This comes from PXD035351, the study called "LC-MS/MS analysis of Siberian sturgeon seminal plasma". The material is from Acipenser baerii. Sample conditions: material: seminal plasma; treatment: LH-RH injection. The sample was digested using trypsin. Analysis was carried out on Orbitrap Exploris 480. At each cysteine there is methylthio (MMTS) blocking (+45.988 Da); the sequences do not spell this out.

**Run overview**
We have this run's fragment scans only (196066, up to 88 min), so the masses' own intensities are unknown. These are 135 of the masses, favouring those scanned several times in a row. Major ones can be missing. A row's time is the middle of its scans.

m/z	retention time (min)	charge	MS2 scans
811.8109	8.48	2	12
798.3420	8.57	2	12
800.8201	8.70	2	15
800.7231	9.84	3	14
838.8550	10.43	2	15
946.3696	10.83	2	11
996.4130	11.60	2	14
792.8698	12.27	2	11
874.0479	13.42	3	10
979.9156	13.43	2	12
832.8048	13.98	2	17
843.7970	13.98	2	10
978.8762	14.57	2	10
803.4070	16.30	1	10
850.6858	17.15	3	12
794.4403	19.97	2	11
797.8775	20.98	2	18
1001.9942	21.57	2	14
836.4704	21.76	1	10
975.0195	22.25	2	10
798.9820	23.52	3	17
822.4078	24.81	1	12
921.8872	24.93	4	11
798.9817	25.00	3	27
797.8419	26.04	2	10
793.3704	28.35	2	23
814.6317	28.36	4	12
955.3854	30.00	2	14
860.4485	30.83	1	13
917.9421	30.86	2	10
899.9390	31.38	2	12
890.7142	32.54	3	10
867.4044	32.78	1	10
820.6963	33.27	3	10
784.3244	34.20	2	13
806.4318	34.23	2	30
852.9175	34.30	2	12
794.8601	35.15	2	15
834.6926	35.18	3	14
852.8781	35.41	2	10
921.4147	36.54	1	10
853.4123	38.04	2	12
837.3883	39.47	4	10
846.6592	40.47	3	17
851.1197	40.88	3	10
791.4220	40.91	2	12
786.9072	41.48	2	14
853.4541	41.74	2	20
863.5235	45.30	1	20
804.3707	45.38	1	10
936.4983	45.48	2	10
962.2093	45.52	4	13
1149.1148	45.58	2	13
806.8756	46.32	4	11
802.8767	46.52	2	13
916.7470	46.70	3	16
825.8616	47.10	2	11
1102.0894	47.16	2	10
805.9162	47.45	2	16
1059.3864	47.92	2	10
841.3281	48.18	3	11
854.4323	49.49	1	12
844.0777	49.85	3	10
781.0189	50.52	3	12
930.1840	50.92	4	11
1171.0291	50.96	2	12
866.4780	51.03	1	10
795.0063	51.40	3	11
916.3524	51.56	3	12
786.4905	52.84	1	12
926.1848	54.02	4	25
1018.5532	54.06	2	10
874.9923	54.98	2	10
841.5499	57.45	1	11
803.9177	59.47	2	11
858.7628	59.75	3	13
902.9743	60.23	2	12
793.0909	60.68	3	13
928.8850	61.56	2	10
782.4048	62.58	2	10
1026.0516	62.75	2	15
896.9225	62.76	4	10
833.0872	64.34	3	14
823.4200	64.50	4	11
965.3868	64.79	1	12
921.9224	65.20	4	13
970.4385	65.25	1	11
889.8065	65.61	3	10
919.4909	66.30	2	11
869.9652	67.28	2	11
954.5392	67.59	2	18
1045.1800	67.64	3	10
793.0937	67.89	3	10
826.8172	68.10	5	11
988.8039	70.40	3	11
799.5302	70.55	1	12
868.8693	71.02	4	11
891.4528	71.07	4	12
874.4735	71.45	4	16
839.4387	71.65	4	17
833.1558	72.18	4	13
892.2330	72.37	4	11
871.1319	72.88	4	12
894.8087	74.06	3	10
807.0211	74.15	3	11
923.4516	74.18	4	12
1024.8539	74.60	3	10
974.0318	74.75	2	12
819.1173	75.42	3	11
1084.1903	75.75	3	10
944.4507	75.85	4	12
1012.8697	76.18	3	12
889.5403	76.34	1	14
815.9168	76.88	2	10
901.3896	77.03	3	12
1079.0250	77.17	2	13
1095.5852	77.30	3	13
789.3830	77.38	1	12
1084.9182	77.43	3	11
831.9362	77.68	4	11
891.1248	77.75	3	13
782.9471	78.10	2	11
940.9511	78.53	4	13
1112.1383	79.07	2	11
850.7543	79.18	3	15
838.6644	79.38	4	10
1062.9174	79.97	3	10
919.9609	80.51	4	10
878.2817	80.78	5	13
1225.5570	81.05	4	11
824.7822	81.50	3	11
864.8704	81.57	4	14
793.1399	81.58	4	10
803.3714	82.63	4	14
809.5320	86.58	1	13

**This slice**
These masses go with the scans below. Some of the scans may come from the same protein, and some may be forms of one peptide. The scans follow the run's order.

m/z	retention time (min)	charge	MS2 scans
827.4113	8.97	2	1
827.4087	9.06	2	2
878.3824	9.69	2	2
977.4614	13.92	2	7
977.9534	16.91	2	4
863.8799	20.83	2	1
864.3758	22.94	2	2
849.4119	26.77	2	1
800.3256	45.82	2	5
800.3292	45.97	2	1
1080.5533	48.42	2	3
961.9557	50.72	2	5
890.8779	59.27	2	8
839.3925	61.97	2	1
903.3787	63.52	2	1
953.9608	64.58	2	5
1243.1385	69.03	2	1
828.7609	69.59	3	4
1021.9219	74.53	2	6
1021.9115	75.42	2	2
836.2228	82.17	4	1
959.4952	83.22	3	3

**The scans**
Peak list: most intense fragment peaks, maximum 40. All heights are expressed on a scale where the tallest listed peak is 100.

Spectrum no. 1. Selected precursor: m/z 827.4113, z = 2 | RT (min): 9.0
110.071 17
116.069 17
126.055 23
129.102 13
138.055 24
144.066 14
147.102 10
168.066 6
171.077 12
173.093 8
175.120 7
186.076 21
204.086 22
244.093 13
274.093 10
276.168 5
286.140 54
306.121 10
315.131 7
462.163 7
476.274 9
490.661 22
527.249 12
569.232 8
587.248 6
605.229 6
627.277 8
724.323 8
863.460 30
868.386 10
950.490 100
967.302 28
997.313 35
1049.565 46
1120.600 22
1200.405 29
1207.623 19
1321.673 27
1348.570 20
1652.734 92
Sequence: SSSAGGSAVSGSSGVTVTR
Estimated probability: 99%
Close rivals: none
Peak labels:
110.071 17 unassigned
116.069 17 unassigned
126.055 23 unassigned
129.102 13 unassigned
138.055 24 unassigned
144.066 14 unassigned
147.102 10 unassigned
168.066 6 unassigned
171.077 12 unassigned
173.093 8 unassigned
175.120 7 y1
186.076 21 unassigned
204.086 22 unassigned
244.093 13 b3-H2O
274.093 10 unassigned
276.168 5 y2
286.140 54 unassigned
306.121 10 unassigned
315.131 7 b4-H2O
462.163 7 unassigned
476.274 9 y4
490.661 22 unassigned
527.249 12 unassigned
569.232 8 unassigned
587.248 6 b8-H2O
605.229 6 unassigned
627.277 8 unassigned
724.323 8 unassigned
863.460 30 y9
868.386 10 unassigned
950.490 100 y10
967.302 28 unassigned
997.313 35 unassigned
1049.565 46 y11
1120.600 22 y12
1200.405 29 unassigned
1207.623 19 y13
1321.673 27 y15
1348.570 20 unassigned
1652.734 92 unassigned

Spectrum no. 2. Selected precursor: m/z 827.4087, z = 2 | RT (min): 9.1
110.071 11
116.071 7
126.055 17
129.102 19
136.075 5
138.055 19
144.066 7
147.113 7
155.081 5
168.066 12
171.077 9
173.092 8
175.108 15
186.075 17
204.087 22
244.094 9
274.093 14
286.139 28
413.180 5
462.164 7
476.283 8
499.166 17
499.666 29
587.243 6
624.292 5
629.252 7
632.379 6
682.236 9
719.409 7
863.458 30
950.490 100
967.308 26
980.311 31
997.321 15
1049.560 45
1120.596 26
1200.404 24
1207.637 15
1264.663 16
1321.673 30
The same precursor as scan 1 and at about the same time. Recurring here: scan 1's y4, y9, y10, y11, y12, y13 and y15.
Sequence: SSSAGGSAVSGSSGVTVTR
Estimated probability: 99%
Close rivals: none
Peak labels:
110.071 11 unassigned
116.071 7 unassigned
126.055 17 unassigned
129.102 19 unassigned
136.075 5 unassigned
138.055 19 unassigned
144.066 7 unassigned
147.113 7 unassigned
155.081 5 unassigned
168.066 12 unassigned
171.077 9 unassigned
173.092 8 unassigned
175.108 15 unassigned
186.075 17 unassigned
204.087 22 unassigned
244.094 9 b3-H2O
274.093 14 unassigned
286.139 28 unassigned
413.180 5 unassigned
462.164 7 unassigned
476.283 8 y4
499.166 17 unassigned
499.666 29 unassigned
587.243 6 b8-H2O
624.292 5 unassigned
629.252 7 unassigned
632.379 6 y6
682.236 9 unassigned
719.409 7 y7
863.458 30 y9
950.490 100 y10
967.308 26 unassigned
980.311 31 unassigned
997.321 15 unassigned
1049.560 45 y11
1120.596 26 y12
1200.404 24 unassigned
1207.637 15 y13
1264.663 16 y14
1321.673 30 y15

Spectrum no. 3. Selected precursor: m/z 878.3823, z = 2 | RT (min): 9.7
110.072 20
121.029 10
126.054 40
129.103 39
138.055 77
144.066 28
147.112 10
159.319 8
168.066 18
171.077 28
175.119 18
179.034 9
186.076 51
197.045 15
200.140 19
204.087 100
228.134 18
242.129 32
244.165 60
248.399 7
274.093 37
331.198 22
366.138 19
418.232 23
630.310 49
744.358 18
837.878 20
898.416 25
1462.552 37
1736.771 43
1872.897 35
Sequence: NLAENYCRN(+0.98)PDSSPK via the M+1 peak
Estimated probability: 55%
Close rivals: NLAENYCRNPDSSPK via the M+2 peak (25%); NLAEN(+0.98)YCRNPDSSPK via the M+1 peak (10%)
Deamidation and a 13C precursor both add about 1 Da.
Peak labels, taking the likeliest candidate:
110.072 20 unassigned
121.029 10 unassigned
126.054 40 unassigned
129.103 39 y1-H2O
138.055 77 unassigned
144.066 28 unassigned
147.112 10 y1
159.319 8 unassigned
168.066 18 unassigned
171.077 28 unassigned
175.119 18 unassigned
179.034 9 unassigned
186.076 51 unassigned
197.045 15 unassigned
200.140 19 a2
204.087 100 unassigned
228.134 18 b2
242.129 32 unassigned
244.165 60 y2
248.399 7 unassigned
274.093 37 unassigned
331.198 22 y3
366.138 19 unassigned
418.232 23 y4
630.310 49 y6
744.358 18 unassigned
837.878 20 unassigned
898.416 25 unassigned
1462.552 37 unassigned
1736.771 43 unassigned
1872.897 35 unassigned

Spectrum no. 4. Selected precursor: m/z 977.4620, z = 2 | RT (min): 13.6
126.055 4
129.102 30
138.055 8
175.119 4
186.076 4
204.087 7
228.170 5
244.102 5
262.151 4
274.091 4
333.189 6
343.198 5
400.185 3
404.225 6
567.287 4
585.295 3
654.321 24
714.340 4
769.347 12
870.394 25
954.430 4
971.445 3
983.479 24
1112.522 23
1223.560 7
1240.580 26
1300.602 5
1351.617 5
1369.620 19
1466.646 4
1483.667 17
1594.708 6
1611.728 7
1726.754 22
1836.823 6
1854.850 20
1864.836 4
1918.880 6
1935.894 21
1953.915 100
Sequence: VKDQNEQELTDSYAASR
Estimated probability: 99%
Close rivals: none
Peak labels:
126.055 4 unassigned
129.102 30 unassigned
138.055 8 unassigned
175.119 4 y1
186.076 4 unassigned
204.087 7 unassigned
228.170 5 b2
244.102 5 unassigned
262.151 4 y2
274.091 4 unassigned
333.189 6 y3
343.198 5 b3
400.185 3 unassigned
404.225 6 y4
567.287 4 y5
585.295 3 b5
654.321 24 y6
714.340 4 b6
769.347 12 y7
870.394 25 y8
954.430 4 unassigned
971.445 3 b8
983.479 24 y9
1112.522 23 y10
1223.560 7 y11-NH3
1240.580 26 y11
1300.602 5 b11
1351.617 5 y12-H2O
1369.620 19 y12
1466.646 4 y13-NH3
1483.667 17 y13
1594.708 6 y14-NH3
1611.728 7 y14
1726.754 22 y15
1836.823 6 y16-H2O
1854.850 20 y16
1864.836 4 unassigned
1918.880 6 unassigned
1935.894 21 unassigned
1953.915 100 parent

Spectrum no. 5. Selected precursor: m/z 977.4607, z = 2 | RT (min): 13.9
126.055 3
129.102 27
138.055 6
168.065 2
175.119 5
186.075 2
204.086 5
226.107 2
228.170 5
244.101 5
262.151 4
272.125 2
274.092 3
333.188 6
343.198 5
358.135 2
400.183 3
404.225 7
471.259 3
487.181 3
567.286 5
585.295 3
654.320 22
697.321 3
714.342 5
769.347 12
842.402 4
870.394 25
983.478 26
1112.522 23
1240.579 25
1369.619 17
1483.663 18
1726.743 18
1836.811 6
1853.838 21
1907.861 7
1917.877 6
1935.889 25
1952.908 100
Same precursor as scan 4 and at about the same time. The peaks in common include scan 4's y7, y8, y9, y10, y11, y12, y13 and y15.
Sequence: VKDQNEQELTDSYAASR
Estimated probability: 99%
Close rivals: none
Peak labels:
126.055 3 unassigned
129.102 27 unassigned
138.055 6 unassigned
168.065 2 unassigned
175.119 5 y1
186.075 2 unassigned
204.086 5 unassigned
226.107 2 unassigned
228.170 5 b2
244.101 5 unassigned
262.151 4 y2
272.125 2 unassigned
274.092 3 unassigned
333.188 6 y3
343.198 5 b3
358.135 2 internal DQN
400.183 3 unassigned
404.225 7 y4
471.259 3 b4
487.181 3 internal DQNE
567.286 5 y5
585.295 3 b5
654.320 22 y6
697.321 3 b6-NH3
714.342 5 b6
769.347 12 y7
842.402 4 b7
870.394 25 y8
983.478 26 y9
1112.522 23 y10
1240.579 25 y11
1369.619 17 y12
1483.663 18 y13
1726.743 18 y15
1836.811 6 unassigned
1853.838 21 unassigned
1907.861 7 unassigned
1917.877 6 unassigned
1935.889 25 unassigned
1952.908 100 unassigned

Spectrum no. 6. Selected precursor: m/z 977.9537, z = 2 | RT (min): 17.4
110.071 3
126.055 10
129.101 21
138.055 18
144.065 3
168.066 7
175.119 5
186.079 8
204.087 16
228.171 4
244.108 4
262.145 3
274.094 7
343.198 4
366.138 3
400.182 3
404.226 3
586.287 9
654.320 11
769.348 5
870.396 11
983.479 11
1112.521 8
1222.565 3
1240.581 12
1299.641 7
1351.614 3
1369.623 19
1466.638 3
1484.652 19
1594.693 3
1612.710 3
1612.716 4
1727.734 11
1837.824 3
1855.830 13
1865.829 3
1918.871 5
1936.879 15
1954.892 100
Relative to scan 4, this peptide measures about 0.98 Da heavier. Recurring here: that scan's y4, y6, y7, y8, y9, y10, y11 and y12. Shifted by that mass: scan 4's b5 to 586.29, y13 to 1484.65, y14 to 1612.71, y15 to 1727.73, y16 to 1855.83.
Sequence: VKDQN(+0.98)EQELTDSYAASR
Estimated probability: 98%
Close rivals: none
Peak labels:
110.071 3 unassigned
126.055 10 unassigned
129.101 21 unassigned
138.055 18 unassigned
144.065 3 unassigned
168.066 7 unassigned
175.119 5 y1
186.079 8 unassigned
204.087 16 unassigned
228.171 4 b2
244.108 4 unassigned
262.145 3 unassigned
274.094 7 unassigned
343.198 4 b3
366.138 3 unassigned
400.182 3 unassigned
404.226 3 y4
586.287 9 b5
654.320 11 y6
769.348 5 y7
870.396 11 y8
983.479 11 y9
1112.521 8 y10
1222.565 3 y11-H2O
1240.581 12 y11
1299.641 7 unassigned
1351.614 3 y12-H2O
1369.623 19 y12
1466.638 3 y13-H2O
1484.652 19 y13
1594.693 3 y14-H2O
1612.710 3 y14
1612.716 4 unassigned
1727.734 11 y15
1837.824 3 y16-H2O
1855.830 13 y16
1865.829 3 unassigned
1918.871 5 unassigned
1936.879 15 unassigned
1954.892 100 parent

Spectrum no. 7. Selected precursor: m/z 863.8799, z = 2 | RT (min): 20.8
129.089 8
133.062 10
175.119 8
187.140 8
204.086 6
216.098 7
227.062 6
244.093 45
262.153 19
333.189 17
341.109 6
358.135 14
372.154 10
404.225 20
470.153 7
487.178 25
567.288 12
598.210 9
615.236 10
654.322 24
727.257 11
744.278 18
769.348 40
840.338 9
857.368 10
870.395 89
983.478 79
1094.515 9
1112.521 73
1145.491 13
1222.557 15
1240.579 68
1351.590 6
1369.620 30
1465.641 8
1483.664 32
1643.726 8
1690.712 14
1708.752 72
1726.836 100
Relative to scan 5, the neutral mass is about 227.16 Da lighter. The peaks in common include that scan's y6, y7, y8, y9, y10, y11, y12 and y13. Moved by the same mass: scan 5's b4 to 244.09 (b2 here), b5 to 358.14 (b3 here), b6 to 487.18 (b4 here), b7 to 615.24 (b5 here).
Sequence: DQNEQELTDSYAASR
Estimated probability: 99%
Close rivals: none
Peak labels:
129.089 8 unassigned
133.062 10 unassigned
175.119 8 y1
187.140 8 unassigned
204.086 6 unassigned
216.098 7 a2
227.062 6 unassigned
244.093 45 b2
262.153 19 y2
333.189 17 y3
341.109 6 b3-NH3
358.135 14 b3
372.154 10 unassigned
404.225 20 y4
470.153 7 b4-NH3
487.178 25 b4
567.288 12 y5
598.210 9 b5-NH3
615.236 10 b5
654.322 24 y6
727.257 11 b6-NH3
744.278 18 b6
769.348 40 y7
840.338 9 b7-NH3
857.368 10 b7
870.395 89 y8
983.478 79 y9
1094.515 9 y10-H2O
1112.521 73 y10
1145.491 13 unassigned
1222.557 15 unassigned
1240.579 68 y11
1351.590 6 unassigned
1369.620 30 y12
1465.641 8 y13-H2O
1483.664 32 y13
1643.726 8 unassigned
1690.712 14 unassigned
1708.752 72 unassigned
1726.836 100 unassigned

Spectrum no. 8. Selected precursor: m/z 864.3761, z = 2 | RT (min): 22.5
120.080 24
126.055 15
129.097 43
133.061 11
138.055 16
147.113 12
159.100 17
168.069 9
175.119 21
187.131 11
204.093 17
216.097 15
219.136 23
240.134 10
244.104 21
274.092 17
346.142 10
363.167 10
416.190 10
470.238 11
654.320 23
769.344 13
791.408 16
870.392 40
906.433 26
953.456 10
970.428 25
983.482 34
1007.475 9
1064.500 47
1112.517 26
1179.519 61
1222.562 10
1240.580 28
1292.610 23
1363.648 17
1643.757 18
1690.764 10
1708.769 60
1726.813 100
Sequence: DQNEQELTDSYAASR via the M+1 peak
Estimated probability: 60%
Close rivals: DQN(+0.98)EQELTDSYAASR (20%); DQ(+0.98)NEQELTDSYAASR (15%)
Deamidation and a 13C precursor both add about 1 Da.
Peak labels, taking the likeliest candidate:
120.080 24 unassigned
126.055 15 unassigned
129.097 43 unassigned
133.061 11 unassigned
138.055 16 unassigned
147.113 12 unassigned
159.100 17 unassigned
168.069 9 unassigned
175.119 21 y1
187.131 11 unassigned
204.093 17 unassigned
216.097 15 a2
219.136 23 unassigned
240.134 10 unassigned
244.104 21 unassigned
274.092 17 unassigned
346.142 10 unassigned
363.167 10 unassigned
416.190 10 unassigned
470.238 11 unassigned
654.320 23 y6
769.344 13 y7
791.408 16 unassigned
870.392 40 y8
906.433 26 unassigned
953.456 10 unassigned
970.428 25 unassigned
983.482 34 y9
1007.475 9 unassigned
1064.500 47 unassigned
1112.517 26 y10
1179.519 61 unassigned
1222.562 10 y11-H2O
1240.580 28 y11
1292.610 23 unassigned
1363.648 17 unassigned
1643.757 18 unassigned
1690.764 10 unassigned
1708.769 60 unassigned
1726.813 100 unassigned

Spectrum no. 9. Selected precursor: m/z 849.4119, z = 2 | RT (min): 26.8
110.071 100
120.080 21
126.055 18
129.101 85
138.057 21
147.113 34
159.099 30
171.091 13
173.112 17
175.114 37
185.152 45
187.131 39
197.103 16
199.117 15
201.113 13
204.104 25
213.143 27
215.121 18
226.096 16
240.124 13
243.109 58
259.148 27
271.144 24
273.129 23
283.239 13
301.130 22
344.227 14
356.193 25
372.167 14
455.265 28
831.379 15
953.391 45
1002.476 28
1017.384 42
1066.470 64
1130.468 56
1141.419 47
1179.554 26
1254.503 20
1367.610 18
Sequence: VINQILTEM(+15.99)DGM(+15.99)SSK
Estimated probability: 90%
Close rivals: none
Peak labels:
110.071 100 unassigned
120.080 21 unassigned
126.055 18 unassigned
129.101 85 y1-H2O
138.057 21 unassigned
147.113 34 y1
159.099 30 unassigned
171.091 13 unassigned
173.112 17 unassigned
175.114 37 unassigned
185.152 45 unassigned
187.131 39 unassigned
197.103 16 unassigned
199.117 15 unassigned
201.113 13 unassigned
204.104 25 unassigned
213.143 27 unassigned
215.121 18 unassigned
226.096 16 unassigned
240.124 13 unassigned
243.109 58 unassigned
259.148 27 unassigned
271.144 24 unassigned
273.129 23 unassigned
283.239 13 unassigned
301.130 22 unassigned
344.227 14 unassigned
356.193 25 unassigned
372.167 14 unassigned
455.265 28 b4
831.379 15 unassigned
953.391 45 y9-CH4SO
1002.476 28 unassigned
1017.384 42 y9
1066.470 64 y10-CH4SO
1130.468 56 y10
1141.419 47 unassigned
1179.554 26 y11-CH4SO
1254.503 20 unassigned
1367.610 18 unassigned

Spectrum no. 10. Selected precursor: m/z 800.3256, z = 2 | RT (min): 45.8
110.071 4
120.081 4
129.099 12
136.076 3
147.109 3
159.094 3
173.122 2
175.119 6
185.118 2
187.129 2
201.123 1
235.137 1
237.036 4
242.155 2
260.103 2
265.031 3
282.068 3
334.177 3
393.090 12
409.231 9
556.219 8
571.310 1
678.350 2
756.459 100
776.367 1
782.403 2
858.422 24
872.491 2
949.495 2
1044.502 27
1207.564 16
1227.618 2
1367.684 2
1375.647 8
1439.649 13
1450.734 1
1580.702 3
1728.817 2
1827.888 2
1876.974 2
Sequence: DCQYWTSNFPHR
Estimated probability: 99%
Close rivals: none
Peak labels:
110.071 4 imm. H
120.081 4 imm. F
129.099 12 unassigned
136.076 3 imm. Y
147.109 3 unassigned
159.094 3 imm. W
173.122 2 unassigned
175.119 6 y1
185.118 2 unassigned
187.129 2 unassigned
201.123 1 unassigned
235.137 1 unassigned
237.036 4 a2
242.155 2 unassigned
260.103 2 unassigned
265.031 3 b2
282.068 3 unassigned
334.177 3 unassigned
393.090 12 b3
409.231 9 y3
556.219 8 unassigned
571.310 1 unassigned
678.350 2 unassigned
756.459 100 unassigned
776.367 1 unassigned
782.403 2 unassigned
858.422 24 y7
872.491 2 unassigned
949.495 2 unassigned
1044.502 27 y8
1207.564 16 y9
1227.618 2 unassigned
1367.684 2 unassigned
1375.647 8 unassigned
1439.649 13 unassigned
1450.734 1 unassigned
1580.702 3 unassigned
1728.817 2 unassigned
1827.888 2 unassigned
1876.974 2 unassigned

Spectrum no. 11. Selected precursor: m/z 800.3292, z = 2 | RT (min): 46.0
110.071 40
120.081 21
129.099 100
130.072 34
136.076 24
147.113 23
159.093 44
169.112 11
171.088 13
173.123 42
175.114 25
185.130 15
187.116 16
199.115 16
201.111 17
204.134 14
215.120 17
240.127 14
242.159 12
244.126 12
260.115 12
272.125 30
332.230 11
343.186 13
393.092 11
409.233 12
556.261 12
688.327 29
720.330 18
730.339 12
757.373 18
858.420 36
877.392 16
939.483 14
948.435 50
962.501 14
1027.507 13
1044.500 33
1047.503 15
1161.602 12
The same precursor as scan 10 and at about the same time. Recurring here: that scan's b3, y3, y7 and y8.
Sequence: DCQYWTSNFPHR
Estimated probability: 90%
Close rivals: none
Peak labels:
110.071 40 imm. H
120.081 21 imm. F
129.099 100 unassigned
130.072 34 unassigned
136.076 24 imm. Y
147.113 23 unassigned
159.093 44 imm. W
169.112 11 unassigned
171.088 13 unassigned
173.123 42 unassigned
175.114 25 unassigned
185.130 15 unassigned
187.116 16 unassigned
199.115 16 unassigned
201.111 17 unassigned
204.134 14 unassigned
215.120 17 unassigned
240.127 14 unassigned
242.159 12 unassigned
244.126 12 unassigned
260.115 12 unassigned
272.125 30 unassigned
332.230 11 unassigned
343.186 13 unassigned
393.092 11 b3
409.233 12 y3
556.261 12 unassigned
688.327 29 unassigned
720.330 18 unassigned
730.339 12 unassigned
757.373 18 y6
858.420 36 y7
877.392 16 unassigned
939.483 14 unassigned
948.435 50 unassigned
962.501 14 unassigned
1027.507 13 unassigned
1044.500 33 y8
1047.503 15 unassigned
1161.602 12 unassigned

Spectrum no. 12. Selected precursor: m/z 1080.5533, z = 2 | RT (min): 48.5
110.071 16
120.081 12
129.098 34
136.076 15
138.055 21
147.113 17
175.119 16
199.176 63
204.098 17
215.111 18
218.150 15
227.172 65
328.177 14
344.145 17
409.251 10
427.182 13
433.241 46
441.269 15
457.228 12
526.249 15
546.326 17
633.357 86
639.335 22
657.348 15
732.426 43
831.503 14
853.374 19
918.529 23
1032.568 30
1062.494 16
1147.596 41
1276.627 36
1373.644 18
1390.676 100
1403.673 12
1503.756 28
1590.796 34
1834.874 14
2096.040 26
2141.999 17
Sequence: LIVDESINEDNSVVSLSQAK
Estimated probability: 99%
Close rivals: none
Peak labels:
110.071 16 unassigned
120.081 12 unassigned
129.098 34 unassigned
136.076 15 unassigned
138.055 21 unassigned
147.113 17 y1
175.119 16 unassigned
199.176 63 unassigned
204.098 17 unassigned
215.111 18 unassigned
218.150 15 y2
227.172 65 b2
328.177 14 unassigned
344.145 17 internal VDE
409.251 10 unassigned
427.182 13 unassigned
433.241 46 y4
441.269 15 b4
457.228 12 internal IVDE
526.249 15 unassigned
546.326 17 y5
633.357 86 y6
639.335 22 b6-H2O
657.348 15 b6
732.426 43 y7
831.503 14 y8
853.374 19 unassigned
918.529 23 y9
1032.568 30 y10
1062.494 16 unassigned
1147.596 41 y11
1276.627 36 y12
1373.644 18 y13-NH3
1390.676 100 y13
1403.673 12 unassigned
1503.756 28 y14
1590.796 34 y15
1834.874 14 y17
2096.040 26 unassigned
2141.999 17 unassigned

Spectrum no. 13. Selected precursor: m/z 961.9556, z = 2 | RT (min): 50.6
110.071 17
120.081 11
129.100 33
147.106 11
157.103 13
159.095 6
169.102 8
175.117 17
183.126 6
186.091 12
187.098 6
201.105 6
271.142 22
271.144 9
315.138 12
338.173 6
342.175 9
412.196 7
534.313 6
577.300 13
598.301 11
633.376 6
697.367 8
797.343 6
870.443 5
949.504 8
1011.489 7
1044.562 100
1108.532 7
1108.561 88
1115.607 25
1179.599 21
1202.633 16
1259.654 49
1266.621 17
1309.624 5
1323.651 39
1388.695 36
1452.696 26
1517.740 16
Sequence: GVNAEEGSAPWQVM(+15.99)LYR
Estimated probability: 99%
Close rivals: none
Peak labels:
110.071 17 unassigned
120.081 11 unassigned
129.100 33 a2
147.106 11 unassigned
157.103 13 unassigned
159.095 6 unassigned
169.102 8 unassigned
175.117 17 y1
183.126 6 unassigned
186.091 12 unassigned
187.098 6 unassigned
201.105 6 unassigned
271.142 22 b3
271.144 9 unassigned
315.138 12 unassigned
338.173 6 unassigned
342.175 9 b4
412.196 7 internal PWQ
534.313 6 unassigned
577.300 13 unassigned
598.301 11 y4
633.376 6 unassigned
697.367 8 y5
797.343 6 b9-H2O
870.443 5 unassigned
949.504 8 unassigned
1011.489 7 y7
1044.562 100 y8-CH4SO
1108.532 7 unassigned
1108.561 88 y8
1115.607 25 unassigned
1179.599 21 y9
1202.633 16 y10-CH4SO
1259.654 49 y11-CH4SO
1266.621 17 y10
1309.624 5 unassigned
1323.651 39 y11
1388.695 36 y12-CH4SO
1452.696 26 y12
1517.740 16 y13-CH4SO

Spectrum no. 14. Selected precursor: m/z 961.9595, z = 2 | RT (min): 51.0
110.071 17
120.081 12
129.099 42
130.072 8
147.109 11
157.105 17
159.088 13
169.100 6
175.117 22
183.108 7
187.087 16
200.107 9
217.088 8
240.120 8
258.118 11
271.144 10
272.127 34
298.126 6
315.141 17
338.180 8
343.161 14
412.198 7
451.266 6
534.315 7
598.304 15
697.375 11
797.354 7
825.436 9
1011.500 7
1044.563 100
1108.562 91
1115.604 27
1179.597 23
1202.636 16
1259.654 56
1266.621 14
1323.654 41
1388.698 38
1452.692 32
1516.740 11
The same precursor as scan 13 and at about the same time. Shared peaks include scan 13's y4, y5, y7, y8, y9, y10, y11 and y12.
Sequence: GVNAEEGSAPWQVM(+15.99)LYR
Estimated probability: 99%
Close rivals: none
Peak labels:
110.071 17 unassigned
120.081 12 unassigned
129.099 42 unassigned
130.072 8 unassigned
147.109 11 unassigned
157.105 17 unassigned
159.088 13 unassigned
169.100 6 unassigned
175.117 22 y1
183.108 7 unassigned
187.087 16 unassigned
200.107 9 unassigned
217.088 8 unassigned
240.120 8 unassigned
258.118 11 unassigned
271.144 10 b3
272.127 34 unassigned
298.126 6 unassigned
315.141 17 unassigned
338.180 8 y2
343.161 14 unassigned
412.198 7 internal PWQ
451.266 6 y3
534.315 7 unassigned
598.304 15 y4
697.375 11 y5
797.354 7 b9-H2O
825.436 9 y6
1011.500 7 y7
1044.563 100 y8-CH4SO
1108.562 91 y8
1115.604 27 y9-CH4SO
1179.597 23 y9
1202.636 16 y10-CH4SO
1259.654 56 y11-CH4SO
1266.621 14 y10
1323.654 41 y11
1388.698 38 y12-CH4SO
1452.692 32 y12
1516.740 11 unassigned

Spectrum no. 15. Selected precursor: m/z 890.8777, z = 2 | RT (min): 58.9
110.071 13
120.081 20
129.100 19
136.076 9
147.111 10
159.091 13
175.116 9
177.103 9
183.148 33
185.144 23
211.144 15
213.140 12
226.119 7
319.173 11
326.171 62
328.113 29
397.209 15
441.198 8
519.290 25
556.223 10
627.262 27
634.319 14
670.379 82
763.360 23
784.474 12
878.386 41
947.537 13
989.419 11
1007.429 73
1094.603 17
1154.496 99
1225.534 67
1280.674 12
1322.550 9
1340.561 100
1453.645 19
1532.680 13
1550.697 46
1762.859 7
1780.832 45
Sequence: DDPLDAFEDEDSLSGR
Estimated probability: 99%
Close rivals: none
Peak labels:
110.071 13 unassigned
120.081 20 imm. F
129.100 19 unassigned
136.076 9 unassigned
147.111 10 unassigned
159.091 13 unassigned
175.116 9 y1
177.103 9 unassigned
183.148 33 internal PL-CO
185.144 23 unassigned
211.144 15 internal PL
213.140 12 unassigned
226.119 7 unassigned
319.173 11 y3
326.171 62 internal DPL
328.113 29 b3
397.209 15 internal PLDA
441.198 8 b4
519.290 25 y5
556.223 10 b5
627.262 27 b6
634.319 14 y6
670.379 82 unassigned
763.360 23 y7
784.474 12 unassigned
878.386 41 y8
947.537 13 unassigned
989.419 11 y9-H2O
1007.429 73 y9
1094.603 17 unassigned
1154.496 99 y10
1225.534 67 y11
1280.674 12 unassigned
1322.550 9 y12-H2O
1340.561 100 y12
1453.645 19 y13
1532.680 13 y14-H2O
1550.697 46 y14
1762.859 7 unassigned
1780.832 45 unassigned

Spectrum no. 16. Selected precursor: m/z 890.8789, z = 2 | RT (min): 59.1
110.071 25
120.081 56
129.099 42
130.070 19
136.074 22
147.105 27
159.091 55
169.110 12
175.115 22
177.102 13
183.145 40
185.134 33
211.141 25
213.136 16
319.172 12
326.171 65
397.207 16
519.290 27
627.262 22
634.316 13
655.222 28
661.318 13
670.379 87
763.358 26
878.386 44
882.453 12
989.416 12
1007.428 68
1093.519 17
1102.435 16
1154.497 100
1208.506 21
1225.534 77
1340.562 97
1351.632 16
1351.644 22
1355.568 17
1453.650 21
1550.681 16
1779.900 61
The same precursor as scan 15 and at about the same time. Shared peaks include scan 15's y6, y7, y8, y9, y10, y11, y12 and y13.
Sequence: DDPLDAFEDEDSLSGR
Estimated probability: 99%
Close rivals: none
Peak labels:
110.071 25 unassigned
120.081 56 imm. F
129.099 42 unassigned
130.070 19 unassigned
136.074 22 unassigned
147.105 27 unassigned
159.091 55 unassigned
169.110 12 unassigned
175.115 22 unassigned
177.102 13 unassigned
183.145 40 unassigned
185.134 33 unassigned
211.141 25 unassigned
213.136 16 unassigned
319.172 12 y3
326.171 65 internal DPL
397.207 16 internal PLDA
519.290 27 y5
627.262 22 b6
634.316 13 y6
655.222 28 unassigned
661.318 13 unassigned
670.379 87 unassigned
763.358 26 y7
878.386 44 y8
882.453 12 unassigned
989.416 12 y9-H2O
1007.428 68 y9
1093.519 17 unassigned
1102.435 16 unassigned
1154.497 100 y10
1208.506 21 y11-NH3
1225.534 77 y11
1340.562 97 y12
1351.632 16 unassigned
1351.644 22 unassigned
1355.568 17 unassigned
1453.650 21 y13
1550.681 16 unassigned
1779.900 61 unassigned

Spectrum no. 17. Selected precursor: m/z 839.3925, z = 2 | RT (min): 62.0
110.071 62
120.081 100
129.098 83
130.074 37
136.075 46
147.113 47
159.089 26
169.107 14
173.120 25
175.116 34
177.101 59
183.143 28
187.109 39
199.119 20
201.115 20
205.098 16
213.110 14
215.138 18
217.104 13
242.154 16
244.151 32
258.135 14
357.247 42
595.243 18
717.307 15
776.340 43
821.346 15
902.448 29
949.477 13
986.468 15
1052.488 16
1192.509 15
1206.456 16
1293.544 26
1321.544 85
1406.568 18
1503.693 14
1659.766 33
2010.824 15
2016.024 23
Sequence: REECIVPICGEPLK
Estimated probability: 90%
Close rivals: none
Peak labels:
110.071 62 unassigned
120.081 100 unassigned
129.098 83 unassigned
130.074 37 unassigned
136.075 46 unassigned
147.113 47 y1
159.089 26 unassigned
169.107 14 unassigned
173.120 25 unassigned
175.116 34 unassigned
177.101 59 unassigned
183.143 28 unassigned
187.109 39 unassigned
199.119 20 unassigned
201.115 20 unassigned
205.098 16 unassigned
213.110 14 unassigned
215.138 18 unassigned
217.104 13 unassigned
242.154 16 unassigned
244.151 32 unassigned
258.135 14 unassigned
357.247 42 y3
595.243 18 unassigned
717.307 15 unassigned
776.340 43 b6
821.346 15 unassigned
902.448 29 y8
949.477 13 unassigned
986.468 15 b8
1052.488 16 unassigned
1192.509 15 b10
1206.456 16 unassigned
1293.544 26 a11
1321.544 85 b11
1406.568 18 unassigned
1503.693 14 y13-H2O
1659.766 33 unassigned
2010.824 15 unassigned
2016.024 23 unassigned

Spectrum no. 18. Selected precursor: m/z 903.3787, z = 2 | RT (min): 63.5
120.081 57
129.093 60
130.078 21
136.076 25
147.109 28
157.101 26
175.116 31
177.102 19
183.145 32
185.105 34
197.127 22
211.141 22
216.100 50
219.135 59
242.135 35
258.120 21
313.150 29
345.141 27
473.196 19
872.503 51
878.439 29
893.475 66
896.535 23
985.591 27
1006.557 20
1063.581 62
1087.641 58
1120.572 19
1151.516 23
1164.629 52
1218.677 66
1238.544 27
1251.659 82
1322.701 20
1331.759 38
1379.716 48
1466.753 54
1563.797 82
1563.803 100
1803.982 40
Sequence: M(+15.99)TN(+0.98)GFSGADLTEICQR
Estimated probability: 55%
Close rivals: none
Peak labels:
120.081 57 imm. F
129.093 60 unassigned
130.078 21 unassigned
136.076 25 unassigned
147.109 28 unassigned
157.101 26 unassigned
175.116 31 y1
177.102 19 unassigned
183.145 32 unassigned
185.105 34 unassigned
197.127 22 unassigned
211.141 22 unassigned
216.100 50 unassigned
219.135 59 unassigned
242.135 35 unassigned
258.120 21 unassigned
313.150 29 unassigned
345.141 27 unassigned
473.196 19 unassigned
872.503 51 unassigned
878.439 29 unassigned
893.475 66 unassigned
896.535 23 unassigned
985.591 27 unassigned
1006.557 20 unassigned
1063.581 62 unassigned
1087.641 58 unassigned
1120.572 19 unassigned
1151.516 23 y10
1164.629 52 unassigned
1218.677 66 unassigned
1238.544 27 y11
1251.659 82 unassigned
1322.701 20 unassigned
1331.759 38 unassigned
1379.716 48 unassigned
1466.753 54 unassigned
1563.797 82 unassigned
1563.803 100 unassigned
1803.982 40 unassigned

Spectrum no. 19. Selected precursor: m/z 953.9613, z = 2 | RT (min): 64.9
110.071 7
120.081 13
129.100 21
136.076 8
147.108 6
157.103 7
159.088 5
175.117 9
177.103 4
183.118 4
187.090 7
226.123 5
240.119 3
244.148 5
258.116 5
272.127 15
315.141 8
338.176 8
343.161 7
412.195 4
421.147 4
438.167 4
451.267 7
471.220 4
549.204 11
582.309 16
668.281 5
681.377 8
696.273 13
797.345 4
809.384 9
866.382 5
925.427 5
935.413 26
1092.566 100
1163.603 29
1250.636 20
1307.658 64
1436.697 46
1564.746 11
Compared with scan 13, the neutral mass is about 15.99 Da lighter. Recurring here: scan 13's y1. Moved by the same mass: that scan's y4 to 582.31, y5 to 681.38, y8 to 1092.57, y9 to 1163.60, y10 to 1250.64.
Sequence: GVNAEEGSAPWQVMLYR
Estimated probability: 99%
Close rivals: none
Peak labels:
110.071 7 unassigned
120.081 13 unassigned
129.100 21 a2
136.076 8 imm. Y
147.108 6 unassigned
157.103 7 unassigned
159.088 5 unassigned
175.117 9 y1
177.103 4 unassigned
183.118 4 unassigned
187.090 7 unassigned
226.123 5 unassigned
240.119 3 unassigned
244.148 5 unassigned
258.116 5 unassigned
272.127 15 unassigned
315.141 8 unassigned
338.176 8 unassigned
343.161 7 unassigned
412.195 4 internal PWQ
421.147 4 unassigned
438.167 4 unassigned
451.267 7 y3
471.220 4 b5
549.204 11 unassigned
582.309 16 y4
668.281 5 unassigned
681.377 8 y5
696.273 13 unassigned
797.345 4 b9-H2O
809.384 9 unassigned
866.382 5 unassigned
925.427 5 unassigned
935.413 26 unassigned
1092.566 100 y8
1163.603 29 y9
1250.636 20 y10
1307.658 64 y11
1436.697 46 y12
1564.746 11 unassigned

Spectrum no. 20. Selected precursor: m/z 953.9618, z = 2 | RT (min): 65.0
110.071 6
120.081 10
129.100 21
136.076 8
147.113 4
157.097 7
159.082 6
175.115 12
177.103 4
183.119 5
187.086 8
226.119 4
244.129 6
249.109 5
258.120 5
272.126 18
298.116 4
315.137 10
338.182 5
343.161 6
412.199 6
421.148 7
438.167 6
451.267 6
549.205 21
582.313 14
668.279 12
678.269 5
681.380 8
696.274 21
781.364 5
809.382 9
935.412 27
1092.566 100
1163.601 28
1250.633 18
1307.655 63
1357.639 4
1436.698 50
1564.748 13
The same precursor as scan 19 and at about the same time. Shared peaks include scan 19's y3, y4, y5, y8, y9, y10, y11 and y12.
Sequence: GVNAEEGSAPWQVMLYR
Estimated probability: 95%
Close rivals: none
Peak labels:
110.071 6 unassigned
120.081 10 unassigned
129.100 21 a2
136.076 8 imm. Y
147.113 4 unassigned
157.097 7 b2
159.082 6 unassigned
175.115 12 unassigned
177.103 4 unassigned
183.119 5 unassigned
187.086 8 unassigned
226.119 4 unassigned
244.129 6 unassigned
249.109 5 unassigned
258.120 5 unassigned
272.126 18 unassigned
298.116 4 unassigned
315.137 10 unassigned
338.182 5 y2
343.161 6 unassigned
412.199 6 internal PWQ
421.148 7 unassigned
438.167 6 unassigned
451.267 6 y3
549.205 21 unassigned
582.313 14 y4
668.279 12 unassigned
678.269 5 unassigned
681.380 8 y5
696.274 21 unassigned
781.364 5 unassigned
809.382 9 unassigned
935.412 27 unassigned
1092.566 100 y8
1163.601 28 y9
1250.633 18 y10
1307.655 63 y11
1357.639 4 unassigned
1436.698 50 y12
1564.748 13 unassigned

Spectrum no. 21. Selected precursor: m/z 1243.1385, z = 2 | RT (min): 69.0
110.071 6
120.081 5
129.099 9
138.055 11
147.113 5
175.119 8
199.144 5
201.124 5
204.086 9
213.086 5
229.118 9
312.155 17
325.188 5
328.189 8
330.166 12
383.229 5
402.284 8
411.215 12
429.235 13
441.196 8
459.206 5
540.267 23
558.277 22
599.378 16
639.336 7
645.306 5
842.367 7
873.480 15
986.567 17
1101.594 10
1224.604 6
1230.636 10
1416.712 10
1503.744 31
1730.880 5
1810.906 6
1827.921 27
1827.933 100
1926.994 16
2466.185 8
Sequence: ETVVEVPNISWEDIGGLEDVKR via the M+1 peak
Estimated probability: 99%
Close rivals: none
Peak labels:
110.071 6 unassigned
120.081 5 unassigned
129.099 9 unassigned
138.055 11 unassigned
147.113 5 unassigned
175.119 8 y1
199.144 5 internal VV
201.124 5 internal TV
204.086 9 unassigned
213.086 5 b2-H2O
229.118 9 internal VE
312.155 17 b3-H2O
325.188 5 internal PNI
328.189 8 internal VVE
330.166 12 b3
383.229 5 unassigned
402.284 8 y3
411.215 12 unassigned
429.235 13 b4
441.196 8 unassigned
459.206 5 unassigned
540.267 23 b5-H2O
558.277 22 b5
599.378 16 unassigned
639.336 7 b6-H2O
645.306 5 unassigned
842.367 7 unassigned
873.480 15 y8
986.567 17 y9
1101.594 10 y10
1224.604 6 unassigned
1230.636 10 y11
1416.712 10 y12
1503.744 31 y13
1730.880 5 y15
1810.906 6 y16-NH3
1827.921 27 y16
1827.933 100 unassigned
1926.994 16 y17
2466.185 8 unassigned

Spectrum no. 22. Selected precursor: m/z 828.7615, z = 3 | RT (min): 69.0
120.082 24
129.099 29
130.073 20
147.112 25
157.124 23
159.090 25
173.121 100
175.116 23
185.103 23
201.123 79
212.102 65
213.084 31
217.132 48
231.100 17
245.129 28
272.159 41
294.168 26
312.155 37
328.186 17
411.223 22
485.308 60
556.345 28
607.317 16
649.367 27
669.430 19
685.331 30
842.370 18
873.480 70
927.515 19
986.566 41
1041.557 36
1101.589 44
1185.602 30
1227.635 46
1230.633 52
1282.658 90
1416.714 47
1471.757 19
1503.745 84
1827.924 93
Sequence: ETVVEVPNISWEDIGGLEDVKR
Estimated probability: 90%
Close rivals: none
Peak labels:
120.082 24 unassigned
129.099 29 unassigned
130.073 20 unassigned
147.112 25 unassigned
157.124 23 unassigned
159.090 25 imm. W
173.121 100 unassigned
175.116 23 y1
185.103 23 unassigned
201.123 79 unassigned
212.102 65 unassigned
213.084 31 unassigned
217.132 48 unassigned
231.100 17 b2
245.129 28 unassigned
272.159 41 unassigned
294.168 26 unassigned
312.155 37 b3-H2O
328.186 17 internal VVE
411.223 22 b4-H2O
485.308 60 unassigned
556.345 28 unassigned
607.317 16 unassigned
649.367 27 unassigned
669.430 19 unassigned
685.331 30 unassigned
842.370 18 unassigned
873.480 70 y8
927.515 19 unassigned
986.566 41 y9
1041.557 36 unassigned
1101.589 44 y10
1185.602 30 unassigned
1227.635 46 unassigned
1230.633 52 y11
1282.658 90 unassigned
1416.714 47 y12
1471.757 19 unassigned
1503.745 84 y13
1827.924 93 y16
Probably mixed in: ALPFWNEEIAPQIK, 2+, precursor 828.44. Ions: y1 147.11, y4 485.31, y5 556.35, y6 669.43, y8 927.52, y9 1041.56, y10 1227.64, y12 1471.76

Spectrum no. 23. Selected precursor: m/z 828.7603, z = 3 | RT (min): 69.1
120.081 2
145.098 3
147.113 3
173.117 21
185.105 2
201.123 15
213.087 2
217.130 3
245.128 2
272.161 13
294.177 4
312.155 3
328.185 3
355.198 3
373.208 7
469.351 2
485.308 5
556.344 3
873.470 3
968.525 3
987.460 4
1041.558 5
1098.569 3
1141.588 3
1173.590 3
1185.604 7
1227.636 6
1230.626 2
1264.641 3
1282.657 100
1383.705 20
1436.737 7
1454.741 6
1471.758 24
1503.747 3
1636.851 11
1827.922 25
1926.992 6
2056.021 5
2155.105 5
The same precursor as scan 22 and at about the same time. Recurring here: scan 22's y8, y11, y13 and y16.
Sequence: ETVVEVPNISWEDIGGLEDVKR
Estimated probability: 90%
Close rivals: none
Peak labels:
120.081 2 unassigned
145.098 3 unassigned
147.113 3 unassigned
173.117 21 unassigned
185.105 2 unassigned
201.123 15 unassigned
213.087 2 b2-H2O
217.130 3 unassigned
245.128 2 unassigned
272.161 13 unassigned
294.177 4 unassigned
312.155 3 b3-H2O
328.185 3 internal VVE
355.198 3 unassigned
373.208 7 unassigned
469.351 2 unassigned
485.308 5 unassigned
556.344 3 unassigned
873.470 3 y8
968.525 3 unassigned
987.460 4 unassigned
1041.558 5 unassigned
1098.569 3 unassigned
1141.588 3 unassigned
1173.590 3 unassigned
1185.604 7 unassigned
1227.636 6 unassigned
1230.626 2 y11
1264.641 3 unassigned
1282.657 100 unassigned
1383.705 20 b12
1436.737 7 unassigned
1454.741 6 unassigned
1471.758 24 unassigned
1503.747 3 y13
1636.851 11 unassigned
1827.922 25 y16
1926.992 6 y17
2056.021 5 y18
2155.105 5 y19
Probably mixed in: ALPFWNEEIAPQIK, 2+, precursor 828.44. Ions: y1 147.11, y4 485.31, y5 556.34, b8 987.46, y9 1041.56, y10 1227.64, y12 1471.76

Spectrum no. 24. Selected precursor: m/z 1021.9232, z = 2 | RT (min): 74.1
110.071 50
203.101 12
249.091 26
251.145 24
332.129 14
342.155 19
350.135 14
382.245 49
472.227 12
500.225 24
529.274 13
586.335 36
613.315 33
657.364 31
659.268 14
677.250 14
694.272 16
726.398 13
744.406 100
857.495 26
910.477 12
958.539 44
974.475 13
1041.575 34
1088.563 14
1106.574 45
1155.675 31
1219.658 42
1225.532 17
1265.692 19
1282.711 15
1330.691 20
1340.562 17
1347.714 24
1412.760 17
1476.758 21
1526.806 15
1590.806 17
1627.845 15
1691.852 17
Sequence: LCDDPLDAFEDEDSLSGR
Estimated probability: 60%
Close rivals: none
Peak labels:
110.071 50 unassigned
203.101 12 unassigned
249.091 26 unassigned
251.145 24 unassigned
332.129 14 unassigned
342.155 19 unassigned
350.135 14 unassigned
382.245 49 unassigned
472.227 12 unassigned
500.225 24 unassigned
529.274 13 unassigned
586.335 36 unassigned
613.315 33 unassigned
657.364 31 unassigned
659.268 14 unassigned
677.250 14 unassigned
694.272 16 unassigned
726.398 13 unassigned
744.406 100 unassigned
857.495 26 unassigned
910.477 12 unassigned
958.539 44 unassigned
974.475 13 unassigned
1041.575 34 unassigned
1088.563 14 unassigned
1106.574 45 unassigned
1155.675 31 unassigned
1219.658 42 unassigned
1225.532 17 y11
1265.692 19 unassigned
1282.711 15 unassigned
1330.691 20 unassigned
1340.562 17 y12
1347.714 24 unassigned
1412.760 17 unassigned
1476.758 21 unassigned
1526.806 15 unassigned
1590.806 17 unassigned
1627.845 15 unassigned
1691.852 17 unassigned

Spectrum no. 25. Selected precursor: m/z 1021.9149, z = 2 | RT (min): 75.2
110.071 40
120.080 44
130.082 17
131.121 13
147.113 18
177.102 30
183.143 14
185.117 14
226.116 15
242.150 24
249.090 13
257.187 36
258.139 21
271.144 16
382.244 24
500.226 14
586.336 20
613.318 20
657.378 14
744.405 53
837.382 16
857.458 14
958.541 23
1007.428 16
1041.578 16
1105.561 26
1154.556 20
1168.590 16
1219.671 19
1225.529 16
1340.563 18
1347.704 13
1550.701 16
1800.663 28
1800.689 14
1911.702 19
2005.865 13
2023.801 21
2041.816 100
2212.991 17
Compared with scan 16, the neutral mass is about 262.07 Da heavier. Shared peaks include that scan's y9, y11 and y12.
Sequence: LCDDPLDAFEDEDSLSGR
Estimated probability: 60%
Close rivals: none
Peak labels:
110.071 40 unassigned
120.080 44 imm. F
130.082 17 unassigned
131.121 13 unassigned
147.113 18 unassigned
177.102 30 unassigned
183.143 14 unassigned
185.117 14 unassigned
226.116 15 unassigned
242.150 24 unassigned
249.090 13 unassigned
257.187 36 unassigned
258.139 21 unassigned
271.144 16 unassigned
382.244 24 unassigned
500.226 14 unassigned
586.336 20 unassigned
613.318 20 unassigned
657.378 14 unassigned
744.405 53 unassigned
837.382 16 unassigned
857.458 14 unassigned
958.541 23 unassigned
1007.428 16 y9
1041.578 16 unassigned
1105.561 26 unassigned
1154.556 20 unassigned
1168.590 16 unassigned
1219.671 19 unassigned
1225.529 16 y11
1340.563 18 y12
1347.704 13 unassigned
1550.701 16 y14
1800.663 28 unassigned
1800.689 14 unassigned
1911.702 19 y17-H2O
2005.865 13 unassigned
2023.801 21 unassigned
2041.816 100 unassigned
2212.991 17 unassigned

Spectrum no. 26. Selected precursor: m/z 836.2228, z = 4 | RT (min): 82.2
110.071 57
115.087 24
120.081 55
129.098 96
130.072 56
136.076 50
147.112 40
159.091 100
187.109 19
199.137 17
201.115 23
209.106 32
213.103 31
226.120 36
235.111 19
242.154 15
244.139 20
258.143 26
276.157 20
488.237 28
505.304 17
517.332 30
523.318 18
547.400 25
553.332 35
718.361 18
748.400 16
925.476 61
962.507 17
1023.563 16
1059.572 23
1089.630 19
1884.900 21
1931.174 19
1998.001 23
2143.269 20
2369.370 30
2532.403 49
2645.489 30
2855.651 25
Sequence: TNRPDIIDPAILRPGRLDQLIYIPLPDEK
Estimated probability: 60%
Close rivals: none
Peak labels:
110.071 57 unassigned
115.087 24 unassigned
120.081 55 unassigned
129.098 96 unassigned
130.072 56 unassigned
136.076 50 imm. Y
147.112 40 y1
159.091 100 unassigned
187.109 19 unassigned
199.137 17 unassigned
201.115 23 unassigned
209.106 32 unassigned
213.103 31 unassigned
226.120 36 unassigned
235.111 19 unassigned
242.154 15 unassigned
244.139 20 unassigned
258.143 26 y2-H2O
276.157 20 y2
488.237 28 y4
505.304 17 unassigned
517.332 30 unassigned
523.318 18 unassigned
547.400 25 unassigned
553.332 35 unassigned
718.361 18 unassigned
748.400 16 unassigned
925.476 61 b8
962.507 17 unassigned
1023.563 16 unassigned
1059.572 23 unassigned
1089.630 19 unassigned
1884.900 21 unassigned
1931.174 19 unassigned
1998.001 23 unassigned
2143.269 20 unassigned
2369.370 30 unassigned
2532.403 49 y22
2645.489 30 y23
2855.651 25 y25-H2O

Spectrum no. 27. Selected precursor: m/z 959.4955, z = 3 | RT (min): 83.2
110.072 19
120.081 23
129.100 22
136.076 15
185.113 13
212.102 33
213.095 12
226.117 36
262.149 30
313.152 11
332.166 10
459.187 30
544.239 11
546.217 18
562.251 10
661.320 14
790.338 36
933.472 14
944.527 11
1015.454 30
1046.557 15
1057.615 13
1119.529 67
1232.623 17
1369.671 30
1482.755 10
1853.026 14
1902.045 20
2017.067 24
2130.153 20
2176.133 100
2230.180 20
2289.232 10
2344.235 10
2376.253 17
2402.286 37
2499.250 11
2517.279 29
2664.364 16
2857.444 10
Sequence: TSSPQSLPQVLQQIHLPIVQQETCR
Estimated probability: 90%
Close rivals: none
Peak labels:
110.072 19 imm. H
120.081 23 unassigned
129.100 22 unassigned
136.076 15 unassigned
185.113 13 unassigned
212.102 33 unassigned
213.095 12 unassigned
226.117 36 unassigned
262.149 30 unassigned
313.152 11 internal SPQ
332.166 10 unassigned
459.187 30 unassigned
544.239 11 unassigned
546.217 18 unassigned
562.251 10 unassigned
661.320 14 unassigned
790.338 36 unassigned
933.472 14 unassigned
944.527 11 unassigned
1015.454 30 unassigned
1046.557 15 unassigned
1057.615 13 unassigned
1119.529 67 y9
1232.623 17 y10
1369.671 30 y11
1482.755 10 y12
1853.026 14 unassigned
1902.045 20 unassigned
2017.067 24 unassigned
2130.153 20 unassigned
2176.133 100 y18
2230.180 20 unassigned
2289.232 10 y19
2344.235 10 unassigned
2376.253 17 y20
2402.286 37 unassigned
2499.250 11 unassigned
2517.279 29 unassigned
2664.364 16 unassigned
2857.444 10 unassigned

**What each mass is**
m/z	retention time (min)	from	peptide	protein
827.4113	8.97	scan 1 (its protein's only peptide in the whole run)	SSSAGGSAVSGSSGVTVTR	Lmna (rests on one peptide)
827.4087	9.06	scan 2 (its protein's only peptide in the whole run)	SSSAGGSAVSGSSGVTVTR	Lmna (rests on one peptide)
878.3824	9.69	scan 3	NLAENYCRN(+0.98)PDSSPK via the M+1 peak (uncertain)	Prothrombin (A0A444UGT7)
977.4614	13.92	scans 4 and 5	VKDQNEQELTDSYAASR	Prothrombin (A0A444UGT7)
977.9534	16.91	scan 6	VKDQN(+0.98)EQELTDSYAASR	Prothrombin (A0A444UGT7)
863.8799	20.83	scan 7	DQNEQELTDSYAASR	Prothrombin (A0A444UGT7)
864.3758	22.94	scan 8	DQNEQELTDSYAASR via the M+1 peak (uncertain)	Prothrombin (A0A444UGT7)
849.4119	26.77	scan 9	VINQILTEM(+15.99)DGM(+15.99)SSK	VCP
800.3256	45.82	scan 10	DCQYWTSNFPHR	Prothrombin (A0A444UGT7)
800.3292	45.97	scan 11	DCQYWTSNFPHR	Prothrombin (A0A444UGT7)
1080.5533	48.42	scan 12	LIVDESINEDNSVVSLSQAK	VCP
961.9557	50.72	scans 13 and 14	GVNAEEGSAPWQVM(+15.99)LYR	Prothrombin (A0A444UGT7)
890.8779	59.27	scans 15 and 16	DDPLDAFEDEDSLSGR	Prothrombin (A0A444UGT7)
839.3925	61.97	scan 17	REECIVPICGEPLK	Prothrombin (A0A444UGT7)
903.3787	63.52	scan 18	M(+15.99)TN(+0.98)GFSGADLTEICQR (uncertain)	VCP, if the peptide is right
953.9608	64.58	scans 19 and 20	GVNAEEGSAPWQVMLYR	Prothrombin (A0A444UGT7)
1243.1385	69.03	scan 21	ETVVEVPNISWEDIGGLEDVKR via the M+1 peak	VCP
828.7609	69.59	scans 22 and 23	ETVVEVPNISWEDIGGLEDVKR	VCP
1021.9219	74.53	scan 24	LCDDPLDAFEDEDSLSGR (uncertain)	Prothrombin (A0A444UGT7), if the peptide is right
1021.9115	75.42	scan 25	LCDDPLDAFEDEDSLSGR (uncertain)	Prothrombin (A0A444UGT7), if the peptide is right
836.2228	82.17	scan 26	TNRPDIIDPAILRPGRLDQLIYIPLPDEK (uncertain)	VCP, if the peptide is right
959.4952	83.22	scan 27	TSSPQSLPQVLQQIHLPIVQQETCR	Prothrombin (A0A444UGT7)

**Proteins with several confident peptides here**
- Scans 3, 4, 5, 6, 7, 8, 10, 11, 13, 14, 15, 16, 17, 19, 20 and 27: 8 peptides of Prothrombin (EOD39_1097, A0A444UGT7, Acipenser ruthenus). These scans cover residues 935-946, 959-973, 986-999, 1094-1109, 1261-1277, 1281-1297 and 1426-1450 of its 1567 residues. Scans 24 and 25 may belong here too.
- Scans 9, 12, 21, 22 and 23: 3 peptides of Transitional endoplasmic reticulum ATPase (VCP, A0AAD8LVR9, Acipenser oxyrinchus). These scans cover residues 26-45, 466-487 and 600-614 of its 806 residues. Scans 18 and 26 may belong here too.